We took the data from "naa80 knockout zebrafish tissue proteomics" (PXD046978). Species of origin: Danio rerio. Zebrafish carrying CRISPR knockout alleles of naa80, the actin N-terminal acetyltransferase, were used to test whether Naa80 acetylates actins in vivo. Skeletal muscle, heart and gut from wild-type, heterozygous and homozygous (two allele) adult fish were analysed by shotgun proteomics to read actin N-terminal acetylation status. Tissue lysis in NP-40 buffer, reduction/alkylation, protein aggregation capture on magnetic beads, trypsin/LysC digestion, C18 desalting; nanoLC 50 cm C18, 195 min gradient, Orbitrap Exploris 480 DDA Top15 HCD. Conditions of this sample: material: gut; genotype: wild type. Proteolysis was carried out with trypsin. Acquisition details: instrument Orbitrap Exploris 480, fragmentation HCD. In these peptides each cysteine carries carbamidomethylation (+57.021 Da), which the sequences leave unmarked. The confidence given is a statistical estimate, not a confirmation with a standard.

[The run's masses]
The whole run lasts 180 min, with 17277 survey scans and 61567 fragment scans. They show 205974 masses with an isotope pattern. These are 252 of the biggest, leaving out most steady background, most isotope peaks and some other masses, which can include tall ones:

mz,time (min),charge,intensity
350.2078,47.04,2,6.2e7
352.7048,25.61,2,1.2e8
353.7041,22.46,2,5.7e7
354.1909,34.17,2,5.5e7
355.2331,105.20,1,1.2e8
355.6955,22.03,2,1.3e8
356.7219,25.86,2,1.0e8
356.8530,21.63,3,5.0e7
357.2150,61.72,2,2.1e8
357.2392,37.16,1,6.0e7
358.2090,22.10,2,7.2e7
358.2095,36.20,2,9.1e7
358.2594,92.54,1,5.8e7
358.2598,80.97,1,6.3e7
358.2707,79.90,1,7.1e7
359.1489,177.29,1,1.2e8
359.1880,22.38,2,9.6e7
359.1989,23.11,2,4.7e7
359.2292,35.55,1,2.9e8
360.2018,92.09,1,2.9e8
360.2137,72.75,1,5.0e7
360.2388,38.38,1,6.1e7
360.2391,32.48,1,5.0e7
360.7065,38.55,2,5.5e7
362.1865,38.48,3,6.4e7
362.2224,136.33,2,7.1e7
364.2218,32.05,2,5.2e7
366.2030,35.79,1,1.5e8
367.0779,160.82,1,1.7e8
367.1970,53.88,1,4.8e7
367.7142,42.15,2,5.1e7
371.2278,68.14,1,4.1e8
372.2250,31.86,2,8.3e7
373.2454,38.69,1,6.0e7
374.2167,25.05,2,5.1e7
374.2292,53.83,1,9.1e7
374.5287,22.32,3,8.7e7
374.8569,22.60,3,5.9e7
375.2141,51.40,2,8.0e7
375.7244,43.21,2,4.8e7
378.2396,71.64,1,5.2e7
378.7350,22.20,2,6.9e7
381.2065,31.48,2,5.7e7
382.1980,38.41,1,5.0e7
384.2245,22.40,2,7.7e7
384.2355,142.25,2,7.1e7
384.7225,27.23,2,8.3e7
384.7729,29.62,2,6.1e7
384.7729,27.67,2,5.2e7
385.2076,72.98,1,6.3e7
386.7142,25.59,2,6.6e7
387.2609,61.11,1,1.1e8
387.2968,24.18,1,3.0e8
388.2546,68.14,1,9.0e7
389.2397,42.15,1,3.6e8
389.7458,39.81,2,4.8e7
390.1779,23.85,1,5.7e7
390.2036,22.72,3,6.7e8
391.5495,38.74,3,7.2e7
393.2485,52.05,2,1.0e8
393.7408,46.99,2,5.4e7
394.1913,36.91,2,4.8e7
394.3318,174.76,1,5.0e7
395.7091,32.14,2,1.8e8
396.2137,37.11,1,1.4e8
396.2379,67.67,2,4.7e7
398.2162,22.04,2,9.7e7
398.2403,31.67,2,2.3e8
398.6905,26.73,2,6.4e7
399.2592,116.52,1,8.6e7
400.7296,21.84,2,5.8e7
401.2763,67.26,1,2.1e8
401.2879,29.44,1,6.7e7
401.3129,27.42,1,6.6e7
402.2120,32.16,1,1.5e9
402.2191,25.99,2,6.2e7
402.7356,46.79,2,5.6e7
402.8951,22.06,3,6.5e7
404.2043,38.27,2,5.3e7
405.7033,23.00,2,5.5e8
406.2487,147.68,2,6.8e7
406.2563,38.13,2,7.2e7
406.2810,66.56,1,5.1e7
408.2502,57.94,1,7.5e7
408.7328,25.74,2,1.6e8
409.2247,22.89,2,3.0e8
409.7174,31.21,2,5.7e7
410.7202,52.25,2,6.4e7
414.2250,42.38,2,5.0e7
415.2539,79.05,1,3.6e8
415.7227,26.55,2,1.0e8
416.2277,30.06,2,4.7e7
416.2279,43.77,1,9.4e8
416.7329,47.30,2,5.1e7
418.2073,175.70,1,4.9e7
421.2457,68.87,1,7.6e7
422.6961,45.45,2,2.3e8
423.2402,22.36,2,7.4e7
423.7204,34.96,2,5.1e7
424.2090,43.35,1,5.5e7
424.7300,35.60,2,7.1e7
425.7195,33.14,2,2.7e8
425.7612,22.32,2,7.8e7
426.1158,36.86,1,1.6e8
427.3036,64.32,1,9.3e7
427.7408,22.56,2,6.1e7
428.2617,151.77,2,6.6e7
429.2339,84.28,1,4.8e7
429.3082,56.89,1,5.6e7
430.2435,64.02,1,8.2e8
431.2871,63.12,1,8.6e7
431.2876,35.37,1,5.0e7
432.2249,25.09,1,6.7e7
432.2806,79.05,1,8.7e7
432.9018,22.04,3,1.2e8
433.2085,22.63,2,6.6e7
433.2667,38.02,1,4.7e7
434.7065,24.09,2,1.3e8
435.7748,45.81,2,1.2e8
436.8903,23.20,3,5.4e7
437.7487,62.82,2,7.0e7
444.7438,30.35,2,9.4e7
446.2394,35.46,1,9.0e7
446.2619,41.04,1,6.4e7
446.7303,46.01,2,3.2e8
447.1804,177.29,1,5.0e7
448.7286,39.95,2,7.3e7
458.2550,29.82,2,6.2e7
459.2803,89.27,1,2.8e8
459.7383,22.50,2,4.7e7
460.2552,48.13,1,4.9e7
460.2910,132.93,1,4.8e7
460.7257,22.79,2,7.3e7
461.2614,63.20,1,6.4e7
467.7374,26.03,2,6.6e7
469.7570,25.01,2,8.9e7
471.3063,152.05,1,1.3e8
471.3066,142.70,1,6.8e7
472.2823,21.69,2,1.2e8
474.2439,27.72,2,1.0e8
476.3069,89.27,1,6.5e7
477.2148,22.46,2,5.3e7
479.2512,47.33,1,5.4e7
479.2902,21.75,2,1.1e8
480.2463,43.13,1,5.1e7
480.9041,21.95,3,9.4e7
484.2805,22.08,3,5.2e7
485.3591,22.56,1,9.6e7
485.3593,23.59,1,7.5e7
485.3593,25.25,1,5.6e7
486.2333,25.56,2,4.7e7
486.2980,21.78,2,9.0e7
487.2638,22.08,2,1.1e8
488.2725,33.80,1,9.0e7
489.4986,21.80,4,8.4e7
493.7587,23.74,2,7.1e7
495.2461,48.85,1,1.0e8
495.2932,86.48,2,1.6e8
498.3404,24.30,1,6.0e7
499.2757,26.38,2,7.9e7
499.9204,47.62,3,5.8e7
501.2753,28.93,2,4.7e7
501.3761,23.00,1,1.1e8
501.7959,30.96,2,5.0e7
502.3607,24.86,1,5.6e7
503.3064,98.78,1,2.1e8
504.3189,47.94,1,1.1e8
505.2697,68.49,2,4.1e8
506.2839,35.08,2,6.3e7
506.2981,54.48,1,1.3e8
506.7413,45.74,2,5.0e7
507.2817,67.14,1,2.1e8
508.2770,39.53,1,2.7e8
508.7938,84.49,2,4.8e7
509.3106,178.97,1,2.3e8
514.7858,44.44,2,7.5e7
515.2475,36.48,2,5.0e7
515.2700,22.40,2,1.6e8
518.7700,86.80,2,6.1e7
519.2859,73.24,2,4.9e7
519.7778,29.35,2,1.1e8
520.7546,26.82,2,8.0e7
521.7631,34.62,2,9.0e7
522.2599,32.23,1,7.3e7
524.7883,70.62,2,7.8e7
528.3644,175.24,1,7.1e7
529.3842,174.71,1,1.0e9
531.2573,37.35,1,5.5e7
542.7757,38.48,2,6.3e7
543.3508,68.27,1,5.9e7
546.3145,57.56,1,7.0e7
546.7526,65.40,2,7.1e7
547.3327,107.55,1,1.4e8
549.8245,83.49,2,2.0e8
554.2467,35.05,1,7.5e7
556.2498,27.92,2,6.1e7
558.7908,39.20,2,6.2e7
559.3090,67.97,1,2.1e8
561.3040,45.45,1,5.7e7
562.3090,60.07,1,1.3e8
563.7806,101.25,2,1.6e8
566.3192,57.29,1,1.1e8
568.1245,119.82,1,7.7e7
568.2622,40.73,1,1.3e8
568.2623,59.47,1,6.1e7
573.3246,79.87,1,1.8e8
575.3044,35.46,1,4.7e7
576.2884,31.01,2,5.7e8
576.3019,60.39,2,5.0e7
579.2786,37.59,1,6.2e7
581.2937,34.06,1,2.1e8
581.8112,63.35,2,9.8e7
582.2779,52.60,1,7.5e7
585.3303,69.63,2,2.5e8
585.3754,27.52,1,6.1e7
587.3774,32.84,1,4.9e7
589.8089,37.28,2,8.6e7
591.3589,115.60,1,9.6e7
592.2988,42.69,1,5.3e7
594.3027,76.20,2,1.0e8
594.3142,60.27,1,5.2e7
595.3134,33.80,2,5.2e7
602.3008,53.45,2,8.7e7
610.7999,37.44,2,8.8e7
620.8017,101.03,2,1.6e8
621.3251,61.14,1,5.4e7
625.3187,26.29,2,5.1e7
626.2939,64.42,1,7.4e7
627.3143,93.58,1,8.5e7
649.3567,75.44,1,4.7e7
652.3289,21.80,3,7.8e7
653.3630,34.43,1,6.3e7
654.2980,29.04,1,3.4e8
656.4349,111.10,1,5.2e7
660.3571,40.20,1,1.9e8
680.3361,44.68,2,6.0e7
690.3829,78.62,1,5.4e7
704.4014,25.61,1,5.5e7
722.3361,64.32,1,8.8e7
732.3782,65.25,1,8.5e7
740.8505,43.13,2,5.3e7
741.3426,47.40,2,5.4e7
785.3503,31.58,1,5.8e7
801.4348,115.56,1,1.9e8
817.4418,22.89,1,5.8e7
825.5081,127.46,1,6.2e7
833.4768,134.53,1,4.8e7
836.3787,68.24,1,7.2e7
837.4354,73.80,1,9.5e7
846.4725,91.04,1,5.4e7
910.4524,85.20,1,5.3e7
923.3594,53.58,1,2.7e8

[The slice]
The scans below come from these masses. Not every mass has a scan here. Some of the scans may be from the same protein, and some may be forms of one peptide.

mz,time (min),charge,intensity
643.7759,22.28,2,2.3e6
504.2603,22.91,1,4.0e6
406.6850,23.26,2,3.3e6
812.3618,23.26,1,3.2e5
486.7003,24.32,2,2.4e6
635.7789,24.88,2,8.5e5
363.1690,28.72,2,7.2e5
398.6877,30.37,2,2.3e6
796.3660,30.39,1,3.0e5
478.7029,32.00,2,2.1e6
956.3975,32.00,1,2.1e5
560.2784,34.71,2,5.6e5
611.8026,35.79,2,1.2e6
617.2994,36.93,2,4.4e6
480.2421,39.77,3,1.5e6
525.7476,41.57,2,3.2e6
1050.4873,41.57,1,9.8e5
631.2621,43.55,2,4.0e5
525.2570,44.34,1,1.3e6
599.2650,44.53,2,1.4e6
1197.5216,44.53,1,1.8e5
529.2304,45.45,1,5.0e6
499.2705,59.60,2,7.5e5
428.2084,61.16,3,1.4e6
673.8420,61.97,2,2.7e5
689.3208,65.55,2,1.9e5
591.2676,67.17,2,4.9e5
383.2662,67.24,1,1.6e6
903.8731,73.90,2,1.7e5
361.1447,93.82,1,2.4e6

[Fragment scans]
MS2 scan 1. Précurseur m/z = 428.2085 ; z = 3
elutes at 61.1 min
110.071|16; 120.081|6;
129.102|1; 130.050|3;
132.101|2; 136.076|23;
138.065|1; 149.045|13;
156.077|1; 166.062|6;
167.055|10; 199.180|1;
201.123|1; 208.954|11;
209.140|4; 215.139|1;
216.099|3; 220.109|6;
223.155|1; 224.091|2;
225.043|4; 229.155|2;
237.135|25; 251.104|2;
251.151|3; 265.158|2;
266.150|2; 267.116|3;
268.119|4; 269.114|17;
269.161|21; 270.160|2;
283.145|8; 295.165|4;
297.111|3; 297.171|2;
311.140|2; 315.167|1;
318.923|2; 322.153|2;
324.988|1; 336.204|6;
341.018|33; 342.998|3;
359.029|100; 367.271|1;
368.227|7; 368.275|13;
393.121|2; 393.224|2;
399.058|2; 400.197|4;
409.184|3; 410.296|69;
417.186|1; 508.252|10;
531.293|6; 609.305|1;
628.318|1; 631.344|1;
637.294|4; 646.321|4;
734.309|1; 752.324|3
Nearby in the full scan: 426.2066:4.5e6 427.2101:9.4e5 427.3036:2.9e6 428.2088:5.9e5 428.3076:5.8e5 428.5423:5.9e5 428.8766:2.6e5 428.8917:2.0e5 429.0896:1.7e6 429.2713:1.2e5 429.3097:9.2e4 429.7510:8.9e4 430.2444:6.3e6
Interpretation: VHVGDEDYVHL
Probability: 99%
Other possibilities: nothing close
Protein: Cystatin-B (cst14a.2, A7MCL7)
Labelled peaks: 237.135 = b2; 136.076 = imm(Y); 269.161 = y2; 110.071 = imm(H); 508.252 = b5; 368.227 = y3; 336.204 = b3; 531.293 = y4; 400.197 = internal-YVH; 646.321 = y5; 637.294 = b6; 209.140 = a2; 251.151 = y2-H2O; 409.184 = internal-HVGD; 752.324 = b7; 393.224 = b4; 266.150 = y4++; 132.101 = y1; 734.309 = b7-H2O

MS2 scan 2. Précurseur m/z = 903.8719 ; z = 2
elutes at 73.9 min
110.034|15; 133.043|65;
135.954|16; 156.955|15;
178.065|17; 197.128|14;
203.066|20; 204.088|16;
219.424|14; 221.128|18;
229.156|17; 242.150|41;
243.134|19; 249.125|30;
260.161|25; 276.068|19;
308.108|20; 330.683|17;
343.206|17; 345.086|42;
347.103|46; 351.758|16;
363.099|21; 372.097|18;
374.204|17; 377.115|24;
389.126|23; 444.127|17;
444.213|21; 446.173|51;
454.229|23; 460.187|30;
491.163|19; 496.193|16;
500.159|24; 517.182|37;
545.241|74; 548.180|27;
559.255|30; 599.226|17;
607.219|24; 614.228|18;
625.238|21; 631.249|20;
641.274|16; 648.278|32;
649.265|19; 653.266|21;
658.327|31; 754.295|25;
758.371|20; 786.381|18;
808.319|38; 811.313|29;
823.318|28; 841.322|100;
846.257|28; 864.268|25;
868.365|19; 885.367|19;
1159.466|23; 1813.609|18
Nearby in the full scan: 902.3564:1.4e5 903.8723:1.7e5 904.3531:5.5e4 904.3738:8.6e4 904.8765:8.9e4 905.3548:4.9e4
Interpretation: DSCQGDSGGPVVCNNQL
Probability: 99%
Other possibilities: nothing close
Protein: trypsin (prss1, Q561Z7)
Labelled peaks: 133.043 = imm(C(cam)); 345.086 = b3-H2O; 242.150 = y2-H2O; 648.278 = y5; 846.257 = b9-H2O; 548.180 = b5; 864.268 = b9; 260.161 = y2; 1159.466 = b12; 363.099 = b3; 631.249 = y5-NH3; 203.066 = b2; 243.134 = y2-NH3; 491.163 = b4; 374.204 = y3

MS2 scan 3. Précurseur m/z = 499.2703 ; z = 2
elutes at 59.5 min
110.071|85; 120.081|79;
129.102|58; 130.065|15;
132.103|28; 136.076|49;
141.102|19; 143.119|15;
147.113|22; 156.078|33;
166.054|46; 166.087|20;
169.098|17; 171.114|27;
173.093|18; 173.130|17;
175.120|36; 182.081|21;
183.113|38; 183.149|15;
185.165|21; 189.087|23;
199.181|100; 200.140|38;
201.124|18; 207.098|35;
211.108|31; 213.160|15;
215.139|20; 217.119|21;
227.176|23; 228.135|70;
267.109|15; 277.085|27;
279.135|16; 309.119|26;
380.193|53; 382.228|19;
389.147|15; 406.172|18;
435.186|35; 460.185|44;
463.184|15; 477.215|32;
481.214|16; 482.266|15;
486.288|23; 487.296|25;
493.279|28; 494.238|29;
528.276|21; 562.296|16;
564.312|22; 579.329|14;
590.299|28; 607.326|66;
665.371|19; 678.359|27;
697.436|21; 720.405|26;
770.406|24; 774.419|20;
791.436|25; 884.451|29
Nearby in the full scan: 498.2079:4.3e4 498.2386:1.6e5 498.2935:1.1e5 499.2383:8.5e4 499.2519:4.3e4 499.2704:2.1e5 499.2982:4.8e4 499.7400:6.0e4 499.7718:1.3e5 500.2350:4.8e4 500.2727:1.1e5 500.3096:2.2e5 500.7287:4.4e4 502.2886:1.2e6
Interpretation: LNLEHIATS
Probability: 99%
Other possibilities: nothing close
Protein: Vacuolar protein sorting-associated protein 35 (vps35, Q6ZM34)
Labelled peaks: 110.071 = imm(H); 228.135 = b2; 607.326 = b5; 380.193 = internal-LEH; 200.140 = a2; 207.098 = y2; 211.108 = b2-NH3; 884.451 = y8; 494.238 = internal-NLEH; 590.299 = b5-NH3; 493.279 = internal-LEHI; 720.405 = b6; 791.436 = b7; 770.406 = y7; 189.087 = y2-H2O; 528.276 = y5; 774.419 = b7-NH3; 579.329 = a5

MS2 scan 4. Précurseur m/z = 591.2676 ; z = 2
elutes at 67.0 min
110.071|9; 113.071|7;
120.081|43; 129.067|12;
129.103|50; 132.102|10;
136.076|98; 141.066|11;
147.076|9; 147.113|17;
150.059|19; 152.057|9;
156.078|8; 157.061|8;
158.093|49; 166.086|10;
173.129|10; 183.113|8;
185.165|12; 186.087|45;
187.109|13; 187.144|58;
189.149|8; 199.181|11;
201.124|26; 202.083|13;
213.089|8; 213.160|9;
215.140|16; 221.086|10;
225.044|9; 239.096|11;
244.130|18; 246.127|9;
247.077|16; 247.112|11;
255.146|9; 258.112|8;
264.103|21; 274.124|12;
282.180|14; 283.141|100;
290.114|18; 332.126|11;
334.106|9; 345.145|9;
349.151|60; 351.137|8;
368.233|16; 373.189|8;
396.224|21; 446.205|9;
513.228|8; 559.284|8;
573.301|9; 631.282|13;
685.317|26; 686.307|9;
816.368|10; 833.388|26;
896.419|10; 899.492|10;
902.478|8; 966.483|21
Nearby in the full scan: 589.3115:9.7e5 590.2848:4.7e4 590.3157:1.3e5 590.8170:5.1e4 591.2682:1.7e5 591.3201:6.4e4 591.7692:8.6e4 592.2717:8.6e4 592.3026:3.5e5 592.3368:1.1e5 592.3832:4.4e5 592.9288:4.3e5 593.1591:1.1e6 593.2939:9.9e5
Interpretation: NAYPGQISSNM
Probability: 99%
Other possibilities: nothing close
Protein: trypsin (prss1, Q561Z7)
Labelled peaks: 283.141 = internal-PGQ; 136.076 = imm(Y); 349.151 = b3; 158.093 = a2; 186.087 = b2; 833.388 = y8; 264.103 = y2; 396.224 = internal-PGQI; 150.059 = y1; 247.077 = y2-NH3; 631.282 = b6; 332.126 = b3-NH3; 816.368 = y8-NH3; 446.205 = b4; 334.106 = y3-NH3; 351.137 = y3

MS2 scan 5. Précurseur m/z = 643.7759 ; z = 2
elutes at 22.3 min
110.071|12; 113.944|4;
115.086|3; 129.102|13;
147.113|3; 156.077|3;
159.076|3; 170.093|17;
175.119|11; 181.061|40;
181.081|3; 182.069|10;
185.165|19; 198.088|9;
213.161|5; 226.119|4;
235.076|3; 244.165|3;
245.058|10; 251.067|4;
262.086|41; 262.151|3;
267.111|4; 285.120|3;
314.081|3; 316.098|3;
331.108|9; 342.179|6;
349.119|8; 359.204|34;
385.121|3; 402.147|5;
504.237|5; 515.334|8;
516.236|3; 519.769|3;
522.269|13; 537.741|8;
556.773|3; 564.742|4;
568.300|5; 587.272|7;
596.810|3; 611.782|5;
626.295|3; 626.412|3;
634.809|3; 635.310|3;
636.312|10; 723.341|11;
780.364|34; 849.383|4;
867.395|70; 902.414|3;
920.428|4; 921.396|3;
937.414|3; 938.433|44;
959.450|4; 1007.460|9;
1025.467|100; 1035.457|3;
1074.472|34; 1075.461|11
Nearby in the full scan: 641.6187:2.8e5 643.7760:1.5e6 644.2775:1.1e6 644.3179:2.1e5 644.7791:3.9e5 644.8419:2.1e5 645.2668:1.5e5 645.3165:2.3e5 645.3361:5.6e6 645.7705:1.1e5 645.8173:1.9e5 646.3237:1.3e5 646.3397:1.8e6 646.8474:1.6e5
Interpretation: NM[Oxidation]SASGSNYPSR
Probability: 99%
Other possibilities: nothing close
Protein: trypsin (prss1, Q561Z7)
Labelled peaks: 1025.467 = y10; 867.395 = y8; 938.433 = y9; 262.086 = b2; 359.204 = y3; 780.364 = y7; 522.269 = y4; 723.341 = y6; 175.119 = y1; 245.058 = b2-NH3; 636.312 = y5; 198.088 = b2-CH4SO; 1007.460 = y10-H2O; 331.108 = b3-H2O; 349.119 = b3; 342.179 = y3-NH3; 504.237 = y10-H2O++; 402.147 = b4-H2O; 920.428 = y9-H2O; 849.383 = y8-H2O; 159.076 = internal-SA; 285.120 = b3-CH4SO; 262.151 = y2; 235.076 = internal-M[Oxidation]S

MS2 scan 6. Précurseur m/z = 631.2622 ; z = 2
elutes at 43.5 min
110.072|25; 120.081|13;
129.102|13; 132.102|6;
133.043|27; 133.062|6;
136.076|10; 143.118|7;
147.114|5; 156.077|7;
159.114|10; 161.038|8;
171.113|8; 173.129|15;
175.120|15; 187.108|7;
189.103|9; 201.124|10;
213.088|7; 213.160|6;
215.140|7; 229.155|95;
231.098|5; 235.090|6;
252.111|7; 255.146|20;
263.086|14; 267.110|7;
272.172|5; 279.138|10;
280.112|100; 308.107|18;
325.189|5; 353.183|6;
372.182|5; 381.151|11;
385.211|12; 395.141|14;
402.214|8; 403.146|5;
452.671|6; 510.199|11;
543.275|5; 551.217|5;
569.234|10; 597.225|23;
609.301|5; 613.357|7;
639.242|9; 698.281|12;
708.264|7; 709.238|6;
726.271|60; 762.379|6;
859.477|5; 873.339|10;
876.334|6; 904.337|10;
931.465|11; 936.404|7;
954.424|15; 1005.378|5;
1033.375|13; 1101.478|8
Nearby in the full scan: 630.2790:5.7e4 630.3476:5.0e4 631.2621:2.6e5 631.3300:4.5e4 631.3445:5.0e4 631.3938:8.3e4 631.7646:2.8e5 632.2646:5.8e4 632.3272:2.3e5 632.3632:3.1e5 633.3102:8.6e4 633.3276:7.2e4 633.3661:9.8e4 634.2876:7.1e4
Interpretation: CFSEENHEPL
Probability: 99%
Other possibilities: nothing close
Protein: Vacuolar protein sorting-associated protein 35 (vps35, Q6ZM34)
Labelled peaks: 280.112 = a2; 229.155 = y2; 133.043 = a1; 110.072 = imm(H); 308.107 = b2; 954.424 = y8; 395.141 = b3; 1033.375 = b8; 120.081 = imm(F); 510.199 = internal-EENH; 381.151 = internal-ENH; 904.337 = b7; 1101.478 = y9; 936.404 = y8-H2O; 252.111 = internal-NH; 267.110 = internal-HE; 452.671 = b7++; 876.334 = a7; 132.102 = y1; 609.301 = y5; 1005.378 = a8

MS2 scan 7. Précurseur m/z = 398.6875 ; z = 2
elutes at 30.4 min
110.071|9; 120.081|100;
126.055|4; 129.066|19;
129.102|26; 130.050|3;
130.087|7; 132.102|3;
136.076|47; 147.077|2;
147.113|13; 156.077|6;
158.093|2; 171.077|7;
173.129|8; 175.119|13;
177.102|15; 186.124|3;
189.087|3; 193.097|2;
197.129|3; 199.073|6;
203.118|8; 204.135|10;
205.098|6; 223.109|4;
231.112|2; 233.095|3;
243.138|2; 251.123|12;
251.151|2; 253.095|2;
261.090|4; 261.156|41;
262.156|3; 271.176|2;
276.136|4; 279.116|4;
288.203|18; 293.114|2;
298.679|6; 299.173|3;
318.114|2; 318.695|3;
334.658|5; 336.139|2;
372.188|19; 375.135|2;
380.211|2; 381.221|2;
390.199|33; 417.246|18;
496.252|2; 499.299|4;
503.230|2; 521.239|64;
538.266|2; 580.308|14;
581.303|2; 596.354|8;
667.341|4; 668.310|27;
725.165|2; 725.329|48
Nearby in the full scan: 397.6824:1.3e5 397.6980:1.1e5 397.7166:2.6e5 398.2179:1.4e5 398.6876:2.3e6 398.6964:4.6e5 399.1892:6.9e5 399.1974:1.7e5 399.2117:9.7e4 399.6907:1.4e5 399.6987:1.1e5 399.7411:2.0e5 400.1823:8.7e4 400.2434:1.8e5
Interpretation: AGFMEGGK
Probability: 99%
Other possibilities: nothing close
Protein: trypsin (prss1, Q561Z7)
Labelled peaks: 120.081 = imm(F); 521.239 = y5; 725.329 = y7; 261.156 = y3; 390.199 = y4; 668.310 = y6; 129.102 = y1-H2O; 129.066 = b2; 372.188 = y4-H2O; 177.102 = internal-GF-CO; 147.113 = y1; 251.123 = internal-FM-CO; 204.135 = y2; 130.087 = y1-NH3; 205.098 = internal-GF; 334.658 = y6++; 261.090 = internal-ME; 276.136 = b3; 279.116 = internal-FM; 233.095 = internal-ME-CO; 186.124 = y2-H2O; 318.114 = internal-MEG; 336.139 = internal-GFM; 375.135 = internal-MEGG; 503.230 = y5-H2O

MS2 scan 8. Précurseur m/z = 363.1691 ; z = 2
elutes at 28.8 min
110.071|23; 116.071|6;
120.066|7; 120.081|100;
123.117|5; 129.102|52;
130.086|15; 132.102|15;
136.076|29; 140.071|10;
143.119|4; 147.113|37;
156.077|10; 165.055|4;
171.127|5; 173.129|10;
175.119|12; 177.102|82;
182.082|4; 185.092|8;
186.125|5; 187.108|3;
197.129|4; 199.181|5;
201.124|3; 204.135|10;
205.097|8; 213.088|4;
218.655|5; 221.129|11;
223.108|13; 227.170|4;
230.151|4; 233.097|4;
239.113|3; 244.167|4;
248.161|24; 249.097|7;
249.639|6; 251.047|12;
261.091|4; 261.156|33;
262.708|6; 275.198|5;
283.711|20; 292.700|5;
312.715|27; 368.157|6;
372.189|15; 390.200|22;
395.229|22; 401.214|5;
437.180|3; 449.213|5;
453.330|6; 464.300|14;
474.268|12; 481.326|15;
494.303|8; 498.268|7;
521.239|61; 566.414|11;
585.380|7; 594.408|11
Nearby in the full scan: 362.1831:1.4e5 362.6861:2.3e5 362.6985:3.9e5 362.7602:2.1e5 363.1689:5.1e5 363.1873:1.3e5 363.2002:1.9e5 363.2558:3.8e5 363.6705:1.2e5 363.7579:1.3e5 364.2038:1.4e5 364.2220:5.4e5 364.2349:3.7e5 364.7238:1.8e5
Compared with scan 7, the neutral mass is about 71.04 Da lighter. Recurring here: that scan's y1, y2, y3, y4 and y5. Shifted by that mass: scan 7's b3 to 205.097 (b2 here).
Interpretation: GFMEGGK
Probability: 99%
Other possibilities: nothing close
Protein: trypsin (prss1, Q561Z7)
Labelled peaks: 120.081 = imm(F); 177.102 = a2; 521.239 = y5; 129.102 = y1-H2O; 147.113 = y1; 261.156 = y3; 390.200 = y4; 130.086 = y1-NH3; 372.189 = y4-H2O; 204.135 = y2; 205.097 = b2; 186.125 = y2-H2O; 233.097 = internal-ME-CO; 261.091 = internal-ME; 187.108 = y2-NH3

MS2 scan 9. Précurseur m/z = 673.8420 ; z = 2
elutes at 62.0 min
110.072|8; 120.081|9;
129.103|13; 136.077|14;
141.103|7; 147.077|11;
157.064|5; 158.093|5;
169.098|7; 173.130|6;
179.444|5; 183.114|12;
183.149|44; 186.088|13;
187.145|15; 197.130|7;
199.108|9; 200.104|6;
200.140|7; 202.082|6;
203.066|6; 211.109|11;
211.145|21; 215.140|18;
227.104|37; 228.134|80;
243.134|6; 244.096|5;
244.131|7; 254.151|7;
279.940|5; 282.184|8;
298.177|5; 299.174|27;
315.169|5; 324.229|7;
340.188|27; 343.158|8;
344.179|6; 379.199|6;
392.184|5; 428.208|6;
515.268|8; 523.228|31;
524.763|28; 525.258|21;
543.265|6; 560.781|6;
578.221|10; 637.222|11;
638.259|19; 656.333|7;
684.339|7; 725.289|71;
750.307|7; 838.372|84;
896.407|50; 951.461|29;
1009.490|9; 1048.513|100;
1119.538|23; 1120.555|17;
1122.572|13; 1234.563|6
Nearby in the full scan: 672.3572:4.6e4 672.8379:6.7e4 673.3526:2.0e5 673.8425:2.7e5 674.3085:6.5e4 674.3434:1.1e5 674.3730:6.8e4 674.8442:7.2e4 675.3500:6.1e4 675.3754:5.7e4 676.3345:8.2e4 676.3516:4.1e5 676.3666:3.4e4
Interpretation: LNAPILSDSTCR
Probability: 99%
Other possibilities: nothing close
Protein: trypsin (prss1, Q561Z7)
Labelled peaks: 1048.513 = y9; 838.372 = y7; 228.134 = b2; 725.289 = y6; 183.149 = internal-PI-CO; 523.228 = y4; 951.461 = y8; 524.763 = y9++; 299.174 = b3; 1119.538 = y10; 211.145 = internal-PI; 638.259 = y5; 186.088 = internal-NA; 211.109 = b2-NH3; 282.184 = internal-API; 141.103 = internal-AP-CO; 200.140 = a2; 169.098 = internal-AP; 324.229 = internal-PIL; 379.199 = b4-NH3; 203.066 = internal-SD; 158.093 = y1-NH3

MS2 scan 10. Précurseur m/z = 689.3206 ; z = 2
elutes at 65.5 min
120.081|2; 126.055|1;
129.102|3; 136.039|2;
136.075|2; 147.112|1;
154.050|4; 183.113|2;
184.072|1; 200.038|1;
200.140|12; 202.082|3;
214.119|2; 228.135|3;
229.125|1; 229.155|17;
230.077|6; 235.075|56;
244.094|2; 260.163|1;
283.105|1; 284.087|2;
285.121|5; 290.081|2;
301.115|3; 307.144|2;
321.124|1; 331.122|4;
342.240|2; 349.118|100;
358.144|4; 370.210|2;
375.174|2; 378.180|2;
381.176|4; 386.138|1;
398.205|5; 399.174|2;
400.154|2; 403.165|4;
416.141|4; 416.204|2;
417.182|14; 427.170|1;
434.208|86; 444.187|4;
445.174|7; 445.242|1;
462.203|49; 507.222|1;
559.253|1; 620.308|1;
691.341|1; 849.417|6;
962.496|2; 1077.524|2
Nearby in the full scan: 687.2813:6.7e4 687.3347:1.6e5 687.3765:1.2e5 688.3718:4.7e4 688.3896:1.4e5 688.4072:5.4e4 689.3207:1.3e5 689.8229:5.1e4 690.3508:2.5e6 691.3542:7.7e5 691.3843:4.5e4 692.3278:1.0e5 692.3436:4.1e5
Interpretation: NDADISAALEACK
Probability: 90%
Other possibilities: nothing close
Protein: Parvalbumin (pvalb4, Q6IMW7)
Labelled peaks: 849.417 = y8; 230.077 = b2; 416.141 = b4; 129.102 = y1-H2O; 301.115 = b3; 202.082 = a2; 307.144 = y2; 962.496 = y9; 416.204 = y8-H2O++; 1077.524 = y10; 284.087 = b3-NH3; 378.180 = y3; 691.341 = y6; 620.308 = y5; 283.105 = b3-H2O; 147.112 = y1; 507.222 = y4

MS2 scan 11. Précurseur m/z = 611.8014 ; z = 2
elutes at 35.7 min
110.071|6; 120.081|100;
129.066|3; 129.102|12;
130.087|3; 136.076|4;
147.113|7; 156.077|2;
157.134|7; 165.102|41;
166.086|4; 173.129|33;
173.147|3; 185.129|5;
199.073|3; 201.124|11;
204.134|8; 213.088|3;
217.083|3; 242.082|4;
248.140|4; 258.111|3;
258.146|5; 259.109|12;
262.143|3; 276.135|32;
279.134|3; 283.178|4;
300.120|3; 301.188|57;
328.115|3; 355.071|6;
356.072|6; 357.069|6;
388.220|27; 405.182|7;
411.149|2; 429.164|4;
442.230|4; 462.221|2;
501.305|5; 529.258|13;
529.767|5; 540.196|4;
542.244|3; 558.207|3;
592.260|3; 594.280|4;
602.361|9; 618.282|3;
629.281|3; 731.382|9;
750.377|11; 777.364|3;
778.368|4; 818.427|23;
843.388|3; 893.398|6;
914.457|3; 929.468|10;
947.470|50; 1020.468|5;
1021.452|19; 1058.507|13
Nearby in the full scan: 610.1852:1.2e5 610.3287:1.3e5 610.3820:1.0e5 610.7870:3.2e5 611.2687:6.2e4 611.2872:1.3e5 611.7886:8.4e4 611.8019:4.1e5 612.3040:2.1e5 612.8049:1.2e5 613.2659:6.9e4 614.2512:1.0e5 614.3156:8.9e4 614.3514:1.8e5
Interpretation: FQESETLSPGK
Probability: 99%
Other possibilities: nothing close
Protein: Omega-amidase NIT2 (nit2, Q4VBV9)
Labelled peaks: 120.081 = imm(F); 301.188 = y3; 947.470 = y9; 173.129 = internal-LS-CO; 276.135 = b2; 388.220 = y4; 818.427 = y8; 1058.507 = y10-NH3; 529.258 = y10-H2O++; 259.109 = b2-NH3; 129.102 = y1-H2O; 201.124 = internal-LS; 929.468 = y9-H2O; 204.134 = y2; 147.113 = y1; 405.182 = b3; 501.305 = y5; 283.178 = y3-H2O; 248.140 = a2; 217.083 = internal-ES; 258.111 = internal-QE; 199.073 = internal-ES-H2O; 130.087 = y1-NH3

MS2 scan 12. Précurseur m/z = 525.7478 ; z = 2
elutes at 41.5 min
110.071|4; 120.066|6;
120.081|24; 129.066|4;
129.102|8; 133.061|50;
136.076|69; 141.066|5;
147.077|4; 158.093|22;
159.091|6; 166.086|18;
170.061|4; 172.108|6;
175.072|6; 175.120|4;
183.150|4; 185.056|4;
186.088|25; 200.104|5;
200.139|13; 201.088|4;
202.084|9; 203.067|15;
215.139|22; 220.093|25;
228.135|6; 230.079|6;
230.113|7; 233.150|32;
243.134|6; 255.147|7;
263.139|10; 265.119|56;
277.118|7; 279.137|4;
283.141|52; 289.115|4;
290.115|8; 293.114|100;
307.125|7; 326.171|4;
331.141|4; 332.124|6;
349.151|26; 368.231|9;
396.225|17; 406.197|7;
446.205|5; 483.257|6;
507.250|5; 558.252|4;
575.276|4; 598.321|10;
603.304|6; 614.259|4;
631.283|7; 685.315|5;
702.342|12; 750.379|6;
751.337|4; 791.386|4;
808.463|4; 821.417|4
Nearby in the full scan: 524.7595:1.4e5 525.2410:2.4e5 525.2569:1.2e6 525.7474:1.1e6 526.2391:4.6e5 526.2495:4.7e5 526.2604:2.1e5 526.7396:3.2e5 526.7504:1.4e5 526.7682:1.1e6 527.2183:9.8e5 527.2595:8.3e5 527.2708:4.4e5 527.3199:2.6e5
Relative to scan 4, the neutral mass is about 131.04 Da lighter. Recurring here: scan 4's b2, b3, b4 and b6. Shifted by that mass: scan 4's y2 to 133.061 (y1 here), y3 to 220.093 (y2 here), y8 to 702.342 (y7 here).
Interpretation: NAYPGQISSN
Probability: 99%
Other possibilities: nothing close
Protein: trypsin (prss1, Q561Z7)
Labelled peaks: 136.076 = imm(Y); 283.141 = internal-PGQ; 133.061 = y1; 349.151 = b3; 220.093 = y2; 186.088 = b2; 158.093 = a2; 396.225 = internal-PGQI; 203.067 = y2-NH3; 702.342 = y7; 202.084 = y2-H2O; 307.125 = y3; 631.283 = b6; 483.257 = internal-PGQIS; 332.124 = b3-NH3; 685.315 = y7-NH3; 446.205 = b4; 331.141 = b3-H2O; 289.115 = y3-H2O; 614.259 = b6-NH3

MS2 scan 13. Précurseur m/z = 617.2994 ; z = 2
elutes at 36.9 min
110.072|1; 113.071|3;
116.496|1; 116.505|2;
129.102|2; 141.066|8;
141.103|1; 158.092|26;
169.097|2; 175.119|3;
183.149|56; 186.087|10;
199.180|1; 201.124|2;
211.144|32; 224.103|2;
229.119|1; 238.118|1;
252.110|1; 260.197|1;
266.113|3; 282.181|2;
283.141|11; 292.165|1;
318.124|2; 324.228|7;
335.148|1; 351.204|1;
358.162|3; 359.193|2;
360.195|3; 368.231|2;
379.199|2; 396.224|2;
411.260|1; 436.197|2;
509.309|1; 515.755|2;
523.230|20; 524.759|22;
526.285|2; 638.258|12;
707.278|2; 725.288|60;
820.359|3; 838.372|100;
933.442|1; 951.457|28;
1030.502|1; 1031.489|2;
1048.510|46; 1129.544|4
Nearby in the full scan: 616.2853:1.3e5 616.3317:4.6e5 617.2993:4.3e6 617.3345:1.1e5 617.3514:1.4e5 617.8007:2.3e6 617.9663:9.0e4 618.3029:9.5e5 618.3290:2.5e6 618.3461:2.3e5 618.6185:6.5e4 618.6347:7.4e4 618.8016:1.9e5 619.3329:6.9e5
Compared with scan 9, the neutral mass is about 113.09 Da lighter. The peaks in common include that scan's y4, y5, y6, y7, y8, y9 and y9++. Shifted by that mass: scan 9's b3 to 186.087 (b2 here).
Interpretation: NAPILSDSTCR
Probability: 99%
Other possibilities: nothing close
Protein: trypsin (prss1, Q561Z7)
Labelled peaks: 838.372 = y7; 725.288 = y6; 183.149 = internal-PI-CO; 1048.510 = y9; 211.144 = internal-PI; 951.457 = y8; 158.092 = a2; 524.759 = y9++; 523.230 = y4; 638.258 = y5; 283.141 = b3; 186.087 = b2; 324.228 = internal-PIL; 175.119 = y1; 266.113 = b3-NH3; 820.359 = y7-H2O; 515.755 = y9-H2O++; 396.224 = b4; 201.124 = internal-LS; 368.231 = a4; 282.181 = internal-API; 379.199 = b4-NH3; 707.278 = y6-H2O; 169.097 = internal-AP; 436.197 = y3; 1031.489 = y9-NH3; 526.285 = internal-PILSD; 318.124 = y2-NH3; 411.260 = internal-PILS; 509.309 = b5; 1030.502 = y9-H2O; 933.442 = y8-H2O; 335.148 = y2; 141.103 = internal-AP-CO

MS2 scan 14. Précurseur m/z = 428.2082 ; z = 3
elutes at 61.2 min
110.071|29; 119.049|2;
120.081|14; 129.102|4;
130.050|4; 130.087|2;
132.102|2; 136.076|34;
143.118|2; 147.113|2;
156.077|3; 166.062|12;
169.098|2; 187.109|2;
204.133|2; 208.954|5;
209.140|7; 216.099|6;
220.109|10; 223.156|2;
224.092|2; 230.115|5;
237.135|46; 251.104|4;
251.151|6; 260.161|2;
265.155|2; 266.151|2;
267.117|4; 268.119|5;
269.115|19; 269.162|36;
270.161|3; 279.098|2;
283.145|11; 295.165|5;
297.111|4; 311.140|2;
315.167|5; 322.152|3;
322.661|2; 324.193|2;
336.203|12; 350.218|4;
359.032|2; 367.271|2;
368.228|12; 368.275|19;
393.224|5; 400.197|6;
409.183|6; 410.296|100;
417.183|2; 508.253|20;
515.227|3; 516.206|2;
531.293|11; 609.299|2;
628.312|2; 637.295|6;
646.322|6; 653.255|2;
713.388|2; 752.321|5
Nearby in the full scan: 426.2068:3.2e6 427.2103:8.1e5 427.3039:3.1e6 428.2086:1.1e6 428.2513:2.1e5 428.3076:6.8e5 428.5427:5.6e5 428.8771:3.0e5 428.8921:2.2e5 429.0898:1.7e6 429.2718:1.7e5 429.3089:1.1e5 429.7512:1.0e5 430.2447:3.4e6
The same precursor as scan 1 and at about the same time. Recurring here: scan 1's b6, b7, y1, y2, y3, y4, y4++ and y5.
Interpretation: VHVGDEDYVHL
Probability: 99%
Other possibilities: nothing close
Protein: Cystatin-B (cst14a.2, A7MCL7)
Labelled peaks: 237.135 = b2; 269.162 = y2; 136.076 = imm(Y); 110.071 = imm(H); 508.253 = b5; 368.228 = y3; 336.203 = b3; 531.293 = y4; 209.140 = a2; 646.322 = y5; 251.151 = y2-H2O; 400.197 = internal-YVH; 409.183 = internal-HVGD; 637.295 = b6; 752.321 = b7; 393.224 = b4; 251.104 = internal-DY-CO; 350.218 = y3-H2O; 515.227 = internal-DYVH; 266.151 = y4++; 132.102 = y1; 279.098 = internal-DY; 609.299 = a6; 628.312 = y5-H2O

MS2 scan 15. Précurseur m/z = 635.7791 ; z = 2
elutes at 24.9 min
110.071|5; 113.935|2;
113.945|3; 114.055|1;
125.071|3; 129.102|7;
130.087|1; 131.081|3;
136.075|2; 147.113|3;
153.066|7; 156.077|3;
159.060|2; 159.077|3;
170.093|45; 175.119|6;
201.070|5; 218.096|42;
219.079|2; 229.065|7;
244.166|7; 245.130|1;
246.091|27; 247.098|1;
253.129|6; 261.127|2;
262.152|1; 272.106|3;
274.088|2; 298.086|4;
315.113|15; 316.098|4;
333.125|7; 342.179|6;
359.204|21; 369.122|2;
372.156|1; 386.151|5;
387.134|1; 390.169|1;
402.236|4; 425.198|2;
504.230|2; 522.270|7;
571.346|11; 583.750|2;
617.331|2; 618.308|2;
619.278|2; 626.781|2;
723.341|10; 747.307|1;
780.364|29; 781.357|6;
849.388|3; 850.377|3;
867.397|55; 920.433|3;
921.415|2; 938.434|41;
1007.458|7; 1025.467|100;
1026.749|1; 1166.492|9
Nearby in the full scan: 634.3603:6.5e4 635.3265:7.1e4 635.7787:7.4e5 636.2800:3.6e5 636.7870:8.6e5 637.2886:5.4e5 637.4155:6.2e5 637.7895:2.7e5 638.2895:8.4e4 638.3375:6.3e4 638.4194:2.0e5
Relative to scan 5, this peptide measures about 15.99 Da lighter. The peaks in common include scan 5's y2, y3, y4, y6, y7, y8, y9 and y10. Shifted by that mass: that scan's b2 to 246.091, b3 to 333.125.
Interpretation: NMSASGSNYPSR
Probability: 99%
Other possibilities: nothing close
Protein: trypsin (prss1, Q561Z7)
Labelled peaks: 1025.467 = y10; 867.397 = y8; 218.096 = a2; 938.434 = y9; 780.364 = y7; 246.091 = b2; 359.204 = y3; 315.113 = b3-H2O; 723.341 = y6; 522.270 = y4; 229.065 = b2-NH3; 333.125 = b3; 1007.458 = y10-H2O; 342.179 = y3-NH3; 175.119 = y1; 386.151 = b4-H2O; 201.070 = internal-MS-H2O; 316.098 = b3-NH3; 159.077 = internal-SA; 849.388 = y8-H2O; 850.377 = y8-NH3; 131.081 = internal-SA-CO; 504.230 = y10-H2O++; 219.079 = internal-MS; 136.075 = imm(Y); 619.278 = y5-NH3; 425.198 = y8-H2O++; 921.415 = y9-NH3; 387.134 = b4-NH3; 262.152 = y2

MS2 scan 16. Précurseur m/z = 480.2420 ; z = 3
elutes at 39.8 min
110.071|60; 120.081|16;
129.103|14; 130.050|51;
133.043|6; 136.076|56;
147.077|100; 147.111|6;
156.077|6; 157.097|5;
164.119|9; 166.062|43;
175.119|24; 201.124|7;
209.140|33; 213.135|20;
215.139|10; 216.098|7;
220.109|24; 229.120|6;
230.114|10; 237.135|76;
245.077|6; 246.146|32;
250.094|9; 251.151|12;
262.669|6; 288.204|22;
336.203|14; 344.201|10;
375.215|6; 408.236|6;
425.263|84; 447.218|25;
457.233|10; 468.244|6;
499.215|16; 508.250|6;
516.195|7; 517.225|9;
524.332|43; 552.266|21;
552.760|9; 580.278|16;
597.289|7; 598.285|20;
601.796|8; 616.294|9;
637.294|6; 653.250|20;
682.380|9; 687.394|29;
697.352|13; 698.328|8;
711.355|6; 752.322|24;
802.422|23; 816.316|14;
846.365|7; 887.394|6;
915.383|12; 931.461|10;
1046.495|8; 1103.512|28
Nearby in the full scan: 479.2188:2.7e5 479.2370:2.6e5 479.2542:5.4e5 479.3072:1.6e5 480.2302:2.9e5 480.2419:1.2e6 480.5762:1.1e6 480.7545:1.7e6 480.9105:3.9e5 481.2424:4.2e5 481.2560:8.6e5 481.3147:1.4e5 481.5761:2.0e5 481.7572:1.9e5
Compared with scan 1, the neutral mass is about 156.10 Da heavier. Recurring here: scan 1's b2, b3, b5, b6 and b7. Shifted by that mass, divided by the ion's charge: scan 1's y1 to 288.204 (y2 here), y2 to 425.263 (y3 here), y3 to 524.332 (y4 here), y4 to 687.394 (y5 here), y4++ to 344.201 (y5++ here).
Interpretation: VHVGDEDYVHLR
Probability: 99%
Other possibilities: nothing close
Protein: Cystatin-B (cst14a.2, A7MCL7)
Labelled peaks: 425.263 = y3; 237.135 = b2; 110.071 = imm(H); 136.076 = imm(Y); 524.332 = y4; 209.140 = a2; 687.394 = y5; 1103.512 = y9; 447.218 = y11+++; 752.322 = b7; 175.119 = y1; 802.422 = y6; 288.204 = y2; 213.135 = y3++; 336.203 = b3; 129.103 = internal-VG-CO; 915.383 = b8; 251.151 = internal-HL; 457.233 = y7-H2O++; 931.461 = y7; 344.201 = y5++; 1046.495 = y8; 601.796 = y10++; 887.394 = a8; 637.294 = b6; 262.669 = y4++; 245.077 = internal-DE; 408.236 = y3-NH3; 375.215 = b4-H2O; 508.250 = b5; 157.097 = internal-VG

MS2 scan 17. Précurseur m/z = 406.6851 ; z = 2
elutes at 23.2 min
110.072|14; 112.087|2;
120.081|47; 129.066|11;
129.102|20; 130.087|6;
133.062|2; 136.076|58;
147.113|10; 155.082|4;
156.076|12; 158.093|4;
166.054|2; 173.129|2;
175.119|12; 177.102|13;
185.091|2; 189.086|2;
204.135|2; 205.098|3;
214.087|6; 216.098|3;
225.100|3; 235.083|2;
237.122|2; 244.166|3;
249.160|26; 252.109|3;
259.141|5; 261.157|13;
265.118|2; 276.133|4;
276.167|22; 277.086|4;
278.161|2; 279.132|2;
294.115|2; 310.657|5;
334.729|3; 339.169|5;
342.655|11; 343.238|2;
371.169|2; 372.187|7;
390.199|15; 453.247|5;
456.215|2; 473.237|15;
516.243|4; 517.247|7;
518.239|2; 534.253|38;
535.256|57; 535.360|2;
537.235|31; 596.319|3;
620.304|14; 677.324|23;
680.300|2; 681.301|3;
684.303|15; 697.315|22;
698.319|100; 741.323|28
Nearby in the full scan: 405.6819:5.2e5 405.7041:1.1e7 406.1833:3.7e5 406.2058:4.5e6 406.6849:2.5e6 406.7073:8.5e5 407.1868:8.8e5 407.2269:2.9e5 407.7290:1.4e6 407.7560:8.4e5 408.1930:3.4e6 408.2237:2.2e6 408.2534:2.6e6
Compared with scan 7, this peptide measures about 16.00 Da heavier. Shared peaks include that scan's b2, b3, y1, y2, y3 and y4. Moved by the same mass, divided by the ion's charge: that scan's y5 to 537.235, y6 to 684.303, y6++ to 342.655, y7 to 741.323.
Interpretation: AGFM[Oxidation]EGGK
Probability: 99%
Other possibilities: nothing close
Protein: trypsin (prss1, Q561Z7)
Labelled peaks: 120.081 = imm(F); 537.235 = y5; 741.323 = y7; 677.324 = y7-CH4SO; 129.102 = y1-H2O; 390.199 = y4; 684.303 = y6; 473.237 = y5-CH4SO; 620.304 = y6-CH4SO; 261.157 = y3; 342.655 = y6++; 129.066 = b2; 147.113 = y1; 372.187 = y4-H2O; 130.087 = y1-NH3; 310.657 = y6-CH4SO++; 339.169 = y7-CH4SO++; 276.133 = b3; 204.135 = y2; 371.169 = y7++

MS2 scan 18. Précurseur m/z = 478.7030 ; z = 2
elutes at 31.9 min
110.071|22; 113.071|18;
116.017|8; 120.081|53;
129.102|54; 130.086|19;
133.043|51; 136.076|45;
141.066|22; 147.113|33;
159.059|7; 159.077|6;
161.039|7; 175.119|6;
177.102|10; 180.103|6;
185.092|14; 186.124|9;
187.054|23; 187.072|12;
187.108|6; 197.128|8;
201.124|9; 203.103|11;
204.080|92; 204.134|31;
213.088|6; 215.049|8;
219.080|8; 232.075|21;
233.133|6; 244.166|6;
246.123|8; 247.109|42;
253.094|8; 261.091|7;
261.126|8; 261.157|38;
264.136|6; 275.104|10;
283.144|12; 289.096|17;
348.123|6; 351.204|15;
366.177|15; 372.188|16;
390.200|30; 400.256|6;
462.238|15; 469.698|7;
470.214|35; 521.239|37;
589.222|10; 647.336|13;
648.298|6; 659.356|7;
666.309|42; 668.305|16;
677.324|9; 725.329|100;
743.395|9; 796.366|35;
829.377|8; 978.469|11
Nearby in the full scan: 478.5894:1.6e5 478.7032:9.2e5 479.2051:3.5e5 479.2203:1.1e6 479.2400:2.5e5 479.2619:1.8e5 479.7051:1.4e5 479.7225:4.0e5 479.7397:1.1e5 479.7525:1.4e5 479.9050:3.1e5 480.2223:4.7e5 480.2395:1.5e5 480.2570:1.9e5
Against scan 7, this peptide measures about 160.03 Da heavier. Shared peaks include scan 7's y1, y2, y3, y4, y5, y6 and y7. Shifted by that mass: that scan's b2 to 289.096 (b3 here).
Interpretation: CAGFMEGGK
Probability: 99%
Other possibilities: nothing close
Protein: trypsin (prss1, Q561Z7)
Labelled peaks: 725.329 = y7; 204.080 = a2; 129.102 = y1-H2O; 120.081 = imm(F); 133.043 = a1; 261.157 = y3; 521.239 = y5; 796.366 = y8; 147.113 = y1; 204.134 = y2; 390.200 = y4; 232.075 = b2; 130.086 = y1-NH3; 289.096 = b3; 372.188 = y4-H2O; 668.305 = y6; 187.072 = internal-EG; 186.124 = y2-H2O; 261.126 = y5++; 261.091 = internal-ME; 469.698 = parent-H2O++; 159.077 = internal-EG-CO; 187.108 = y2-NH3

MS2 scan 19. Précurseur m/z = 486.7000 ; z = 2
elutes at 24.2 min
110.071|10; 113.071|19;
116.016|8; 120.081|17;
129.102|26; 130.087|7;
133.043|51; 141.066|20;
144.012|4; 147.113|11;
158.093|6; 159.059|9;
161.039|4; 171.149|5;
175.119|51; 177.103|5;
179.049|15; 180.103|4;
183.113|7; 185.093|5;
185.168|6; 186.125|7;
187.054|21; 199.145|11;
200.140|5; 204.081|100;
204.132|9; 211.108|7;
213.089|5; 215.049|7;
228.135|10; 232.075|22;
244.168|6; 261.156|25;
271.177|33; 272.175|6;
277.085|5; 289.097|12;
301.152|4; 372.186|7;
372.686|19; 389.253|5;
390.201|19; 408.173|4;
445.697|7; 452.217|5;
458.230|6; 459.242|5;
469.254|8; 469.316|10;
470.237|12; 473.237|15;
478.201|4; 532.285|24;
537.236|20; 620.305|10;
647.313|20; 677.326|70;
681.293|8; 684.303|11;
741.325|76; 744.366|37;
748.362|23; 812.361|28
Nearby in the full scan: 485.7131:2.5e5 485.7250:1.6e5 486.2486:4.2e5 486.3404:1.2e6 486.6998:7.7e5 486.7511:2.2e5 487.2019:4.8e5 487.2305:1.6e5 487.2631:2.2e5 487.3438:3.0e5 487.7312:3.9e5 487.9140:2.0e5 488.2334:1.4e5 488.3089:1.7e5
Against scan 18, this peptide measures about 15.99 Da heavier. Recurring here: that scan's b2, b3, y1, y2, y3 and y4. Shifted by that mass: that scan's y5 to 537.236, y6 to 684.303, y7 to 741.325, y8 to 812.361.
Interpretation: CAGFM[Oxidation]EGGK
Probability: 99%
Other possibilities: nothing close
Protein: trypsin (prss1, Q561Z7)
Labelled peaks: 204.081 = a2; 741.325 = y7; 677.326 = y7-CH4SO; 133.043 = a1; 812.361 = y8; 129.102 = y1-H2O; 261.156 = y3; 748.362 = y8-CH4SO; 232.075 = b2; 537.236 = y5; 390.201 = y4; 120.081 = imm(F); 473.237 = y5-CH4SO; 289.097 = b3; 147.113 = y1; 684.303 = y6; 620.305 = y6-CH4SO; 204.132 = y2; 372.186 = y4-H2O; 130.087 = y1-NH3; 186.125 = y2-H2O

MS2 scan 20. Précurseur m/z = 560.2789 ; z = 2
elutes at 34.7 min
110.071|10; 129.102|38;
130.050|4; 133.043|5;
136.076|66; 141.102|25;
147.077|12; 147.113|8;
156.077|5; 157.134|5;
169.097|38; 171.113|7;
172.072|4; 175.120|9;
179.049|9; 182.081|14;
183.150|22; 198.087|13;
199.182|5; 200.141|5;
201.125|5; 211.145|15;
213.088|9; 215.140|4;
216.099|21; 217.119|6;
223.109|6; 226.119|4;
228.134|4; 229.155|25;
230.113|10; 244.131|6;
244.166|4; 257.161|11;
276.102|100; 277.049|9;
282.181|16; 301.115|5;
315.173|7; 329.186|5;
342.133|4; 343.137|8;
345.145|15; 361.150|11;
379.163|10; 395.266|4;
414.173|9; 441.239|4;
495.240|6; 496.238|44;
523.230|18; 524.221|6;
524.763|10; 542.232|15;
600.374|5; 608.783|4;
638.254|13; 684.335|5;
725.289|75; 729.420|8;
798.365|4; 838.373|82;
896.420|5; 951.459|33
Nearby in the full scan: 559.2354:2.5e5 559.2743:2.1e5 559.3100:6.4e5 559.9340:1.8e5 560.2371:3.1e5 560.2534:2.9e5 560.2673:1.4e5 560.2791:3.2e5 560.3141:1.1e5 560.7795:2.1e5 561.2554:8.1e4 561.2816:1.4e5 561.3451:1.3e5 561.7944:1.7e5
Against scan 13, this peptide measures about 114.04 Da lighter. Shared peaks include scan 13's y1, y4, y5, y6, y7, y8 and y9++. Moved by the same mass: that scan's b3 to 169.097 (b2 here), b4 to 282.181 (b3 here), b5 to 395.266 (b4 here).
Interpretation: APILSDSTCR
Probability: 99%
Other possibilities: nothing close
Protein: trypsin (prss1, Q561Z7)
Labelled peaks: 838.373 = y7; 725.289 = y6; 169.097 = b2; 951.459 = y8; 141.102 = a2; 523.230 = y4; 282.181 = b3; 638.254 = y5; 524.763 = y9++; 175.120 = y1; 133.043 = imm(C(cam)); 395.266 = b4

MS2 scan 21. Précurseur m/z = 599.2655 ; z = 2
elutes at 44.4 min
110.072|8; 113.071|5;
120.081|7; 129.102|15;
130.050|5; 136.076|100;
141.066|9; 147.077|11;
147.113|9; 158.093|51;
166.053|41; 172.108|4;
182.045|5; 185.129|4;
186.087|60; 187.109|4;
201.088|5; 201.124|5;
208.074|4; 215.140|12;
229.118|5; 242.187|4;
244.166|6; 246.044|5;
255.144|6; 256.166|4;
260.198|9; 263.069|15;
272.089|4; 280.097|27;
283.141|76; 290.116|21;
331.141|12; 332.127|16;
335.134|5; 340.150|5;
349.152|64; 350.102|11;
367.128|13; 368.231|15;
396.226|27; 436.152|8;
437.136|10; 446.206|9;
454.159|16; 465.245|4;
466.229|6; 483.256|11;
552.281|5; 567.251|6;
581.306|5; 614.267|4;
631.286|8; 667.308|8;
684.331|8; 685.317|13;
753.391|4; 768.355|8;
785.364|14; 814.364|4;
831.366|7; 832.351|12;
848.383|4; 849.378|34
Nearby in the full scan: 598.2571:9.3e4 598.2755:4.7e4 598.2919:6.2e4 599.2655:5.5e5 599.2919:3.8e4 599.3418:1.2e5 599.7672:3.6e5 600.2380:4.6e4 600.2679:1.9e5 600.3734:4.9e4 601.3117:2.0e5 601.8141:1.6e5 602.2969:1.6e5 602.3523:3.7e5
Against scan 4, the neutral mass is about 16.00 Da heavier. Recurring here: scan 4's b2, b3, b4 and b6. Shifted by that mass: that scan's y1 to 166.053, y2 to 280.097, y3 to 367.128, y8 to 849.378.
Interpretation: NAYPGQISSNM[Oxidation]
Probability: 99%
Other possibilities: nothing close
Protein: trypsin (prss1, Q561Z7)
Labelled peaks: 136.076 = imm(Y); 283.141 = internal-PGQ; 349.152 = b3; 186.087 = b2; 158.093 = a2; 166.053 = y1; 849.378 = y8; 396.226 = internal-PGQI; 280.097 = y2; 454.159 = y4; 332.127 = b3-NH3; 263.069 = y2-NH3; 367.128 = y3; 832.351 = y8-NH3; 331.141 = b3-H2O; 350.102 = y3-NH3; 483.256 = internal-PGQIS; 437.136 = y4-NH3; 446.206 = b4; 631.286 = b6; 436.152 = y4-H2O; 831.366 = y8-H2O; 567.251 = y5; 201.124 = internal-IS; 614.267 = b6-NH3

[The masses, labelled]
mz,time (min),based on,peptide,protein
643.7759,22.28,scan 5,NM[Oxidation]SASGSNYPSR,prss1
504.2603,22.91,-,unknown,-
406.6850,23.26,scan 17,AGFM[Oxidation]EGGK,prss1
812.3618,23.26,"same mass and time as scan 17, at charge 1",AGFM[Oxidation]EGGK,prss1
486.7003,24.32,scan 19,CAGFM[Oxidation]EGGK,prss1
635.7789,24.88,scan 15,NMSASGSNYPSR,prss1
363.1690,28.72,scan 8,GFMEGGK,prss1
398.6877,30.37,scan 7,AGFMEGGK,prss1
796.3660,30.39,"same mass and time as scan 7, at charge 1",AGFMEGGK,prss1
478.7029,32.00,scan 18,CAGFMEGGK,prss1
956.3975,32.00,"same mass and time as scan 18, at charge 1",CAGFMEGGK,prss1
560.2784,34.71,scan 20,APILSDSTCR,prss1
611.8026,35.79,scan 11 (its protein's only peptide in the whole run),FQESETLSPGK,nit2 (rests on one peptide)
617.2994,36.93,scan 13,NAPILSDSTCR,prss1
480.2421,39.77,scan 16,VHVGDEDYVHLR,cst14a.2
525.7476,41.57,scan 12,NAYPGQISSN,prss1
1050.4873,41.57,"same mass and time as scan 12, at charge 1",NAYPGQISSN,prss1
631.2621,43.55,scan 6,CFSEENHEPL,vps35
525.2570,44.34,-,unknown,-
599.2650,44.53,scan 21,NAYPGQISSNM[Oxidation],prss1
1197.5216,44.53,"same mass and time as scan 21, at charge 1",NAYPGQISSNM[Oxidation],prss1
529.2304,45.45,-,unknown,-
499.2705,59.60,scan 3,LNLEHIATS,vps35
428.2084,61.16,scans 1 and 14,VHVGDEDYVHL,cst14a.2
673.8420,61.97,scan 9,LNAPILSDSTCR,prss1
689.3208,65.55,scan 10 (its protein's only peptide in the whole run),NDADISAALEACK,pvalb4 (rests on one peptide)
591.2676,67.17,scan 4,NAYPGQISSNM,prss1
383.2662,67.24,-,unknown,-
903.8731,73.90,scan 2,DSCQGDSGGPVVCNNQL,prss1
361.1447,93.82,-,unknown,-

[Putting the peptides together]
- Scans 1, 14 and 16: 2 peptides of Cystatin-B (cst14a.2, A7MCL7). These scans cover residues 59-70 of its 100 residues.
- Scans 2, 4, 5, 7, 8, 9, 12, 13, 15, 17, 18, 19, 20 and 21: 10 peptides of trypsin (prss1, Q561Z7). These scans cover residues 147-158, 162-184 and 186-211 of its 247 residues.
- Scans 3 and 6: 2 peptides of Vacuolar protein sorting-associated protein 35 (vps35, Q6ZM34). These scans cover residues 418-426 and 675-684 of its 831 residues.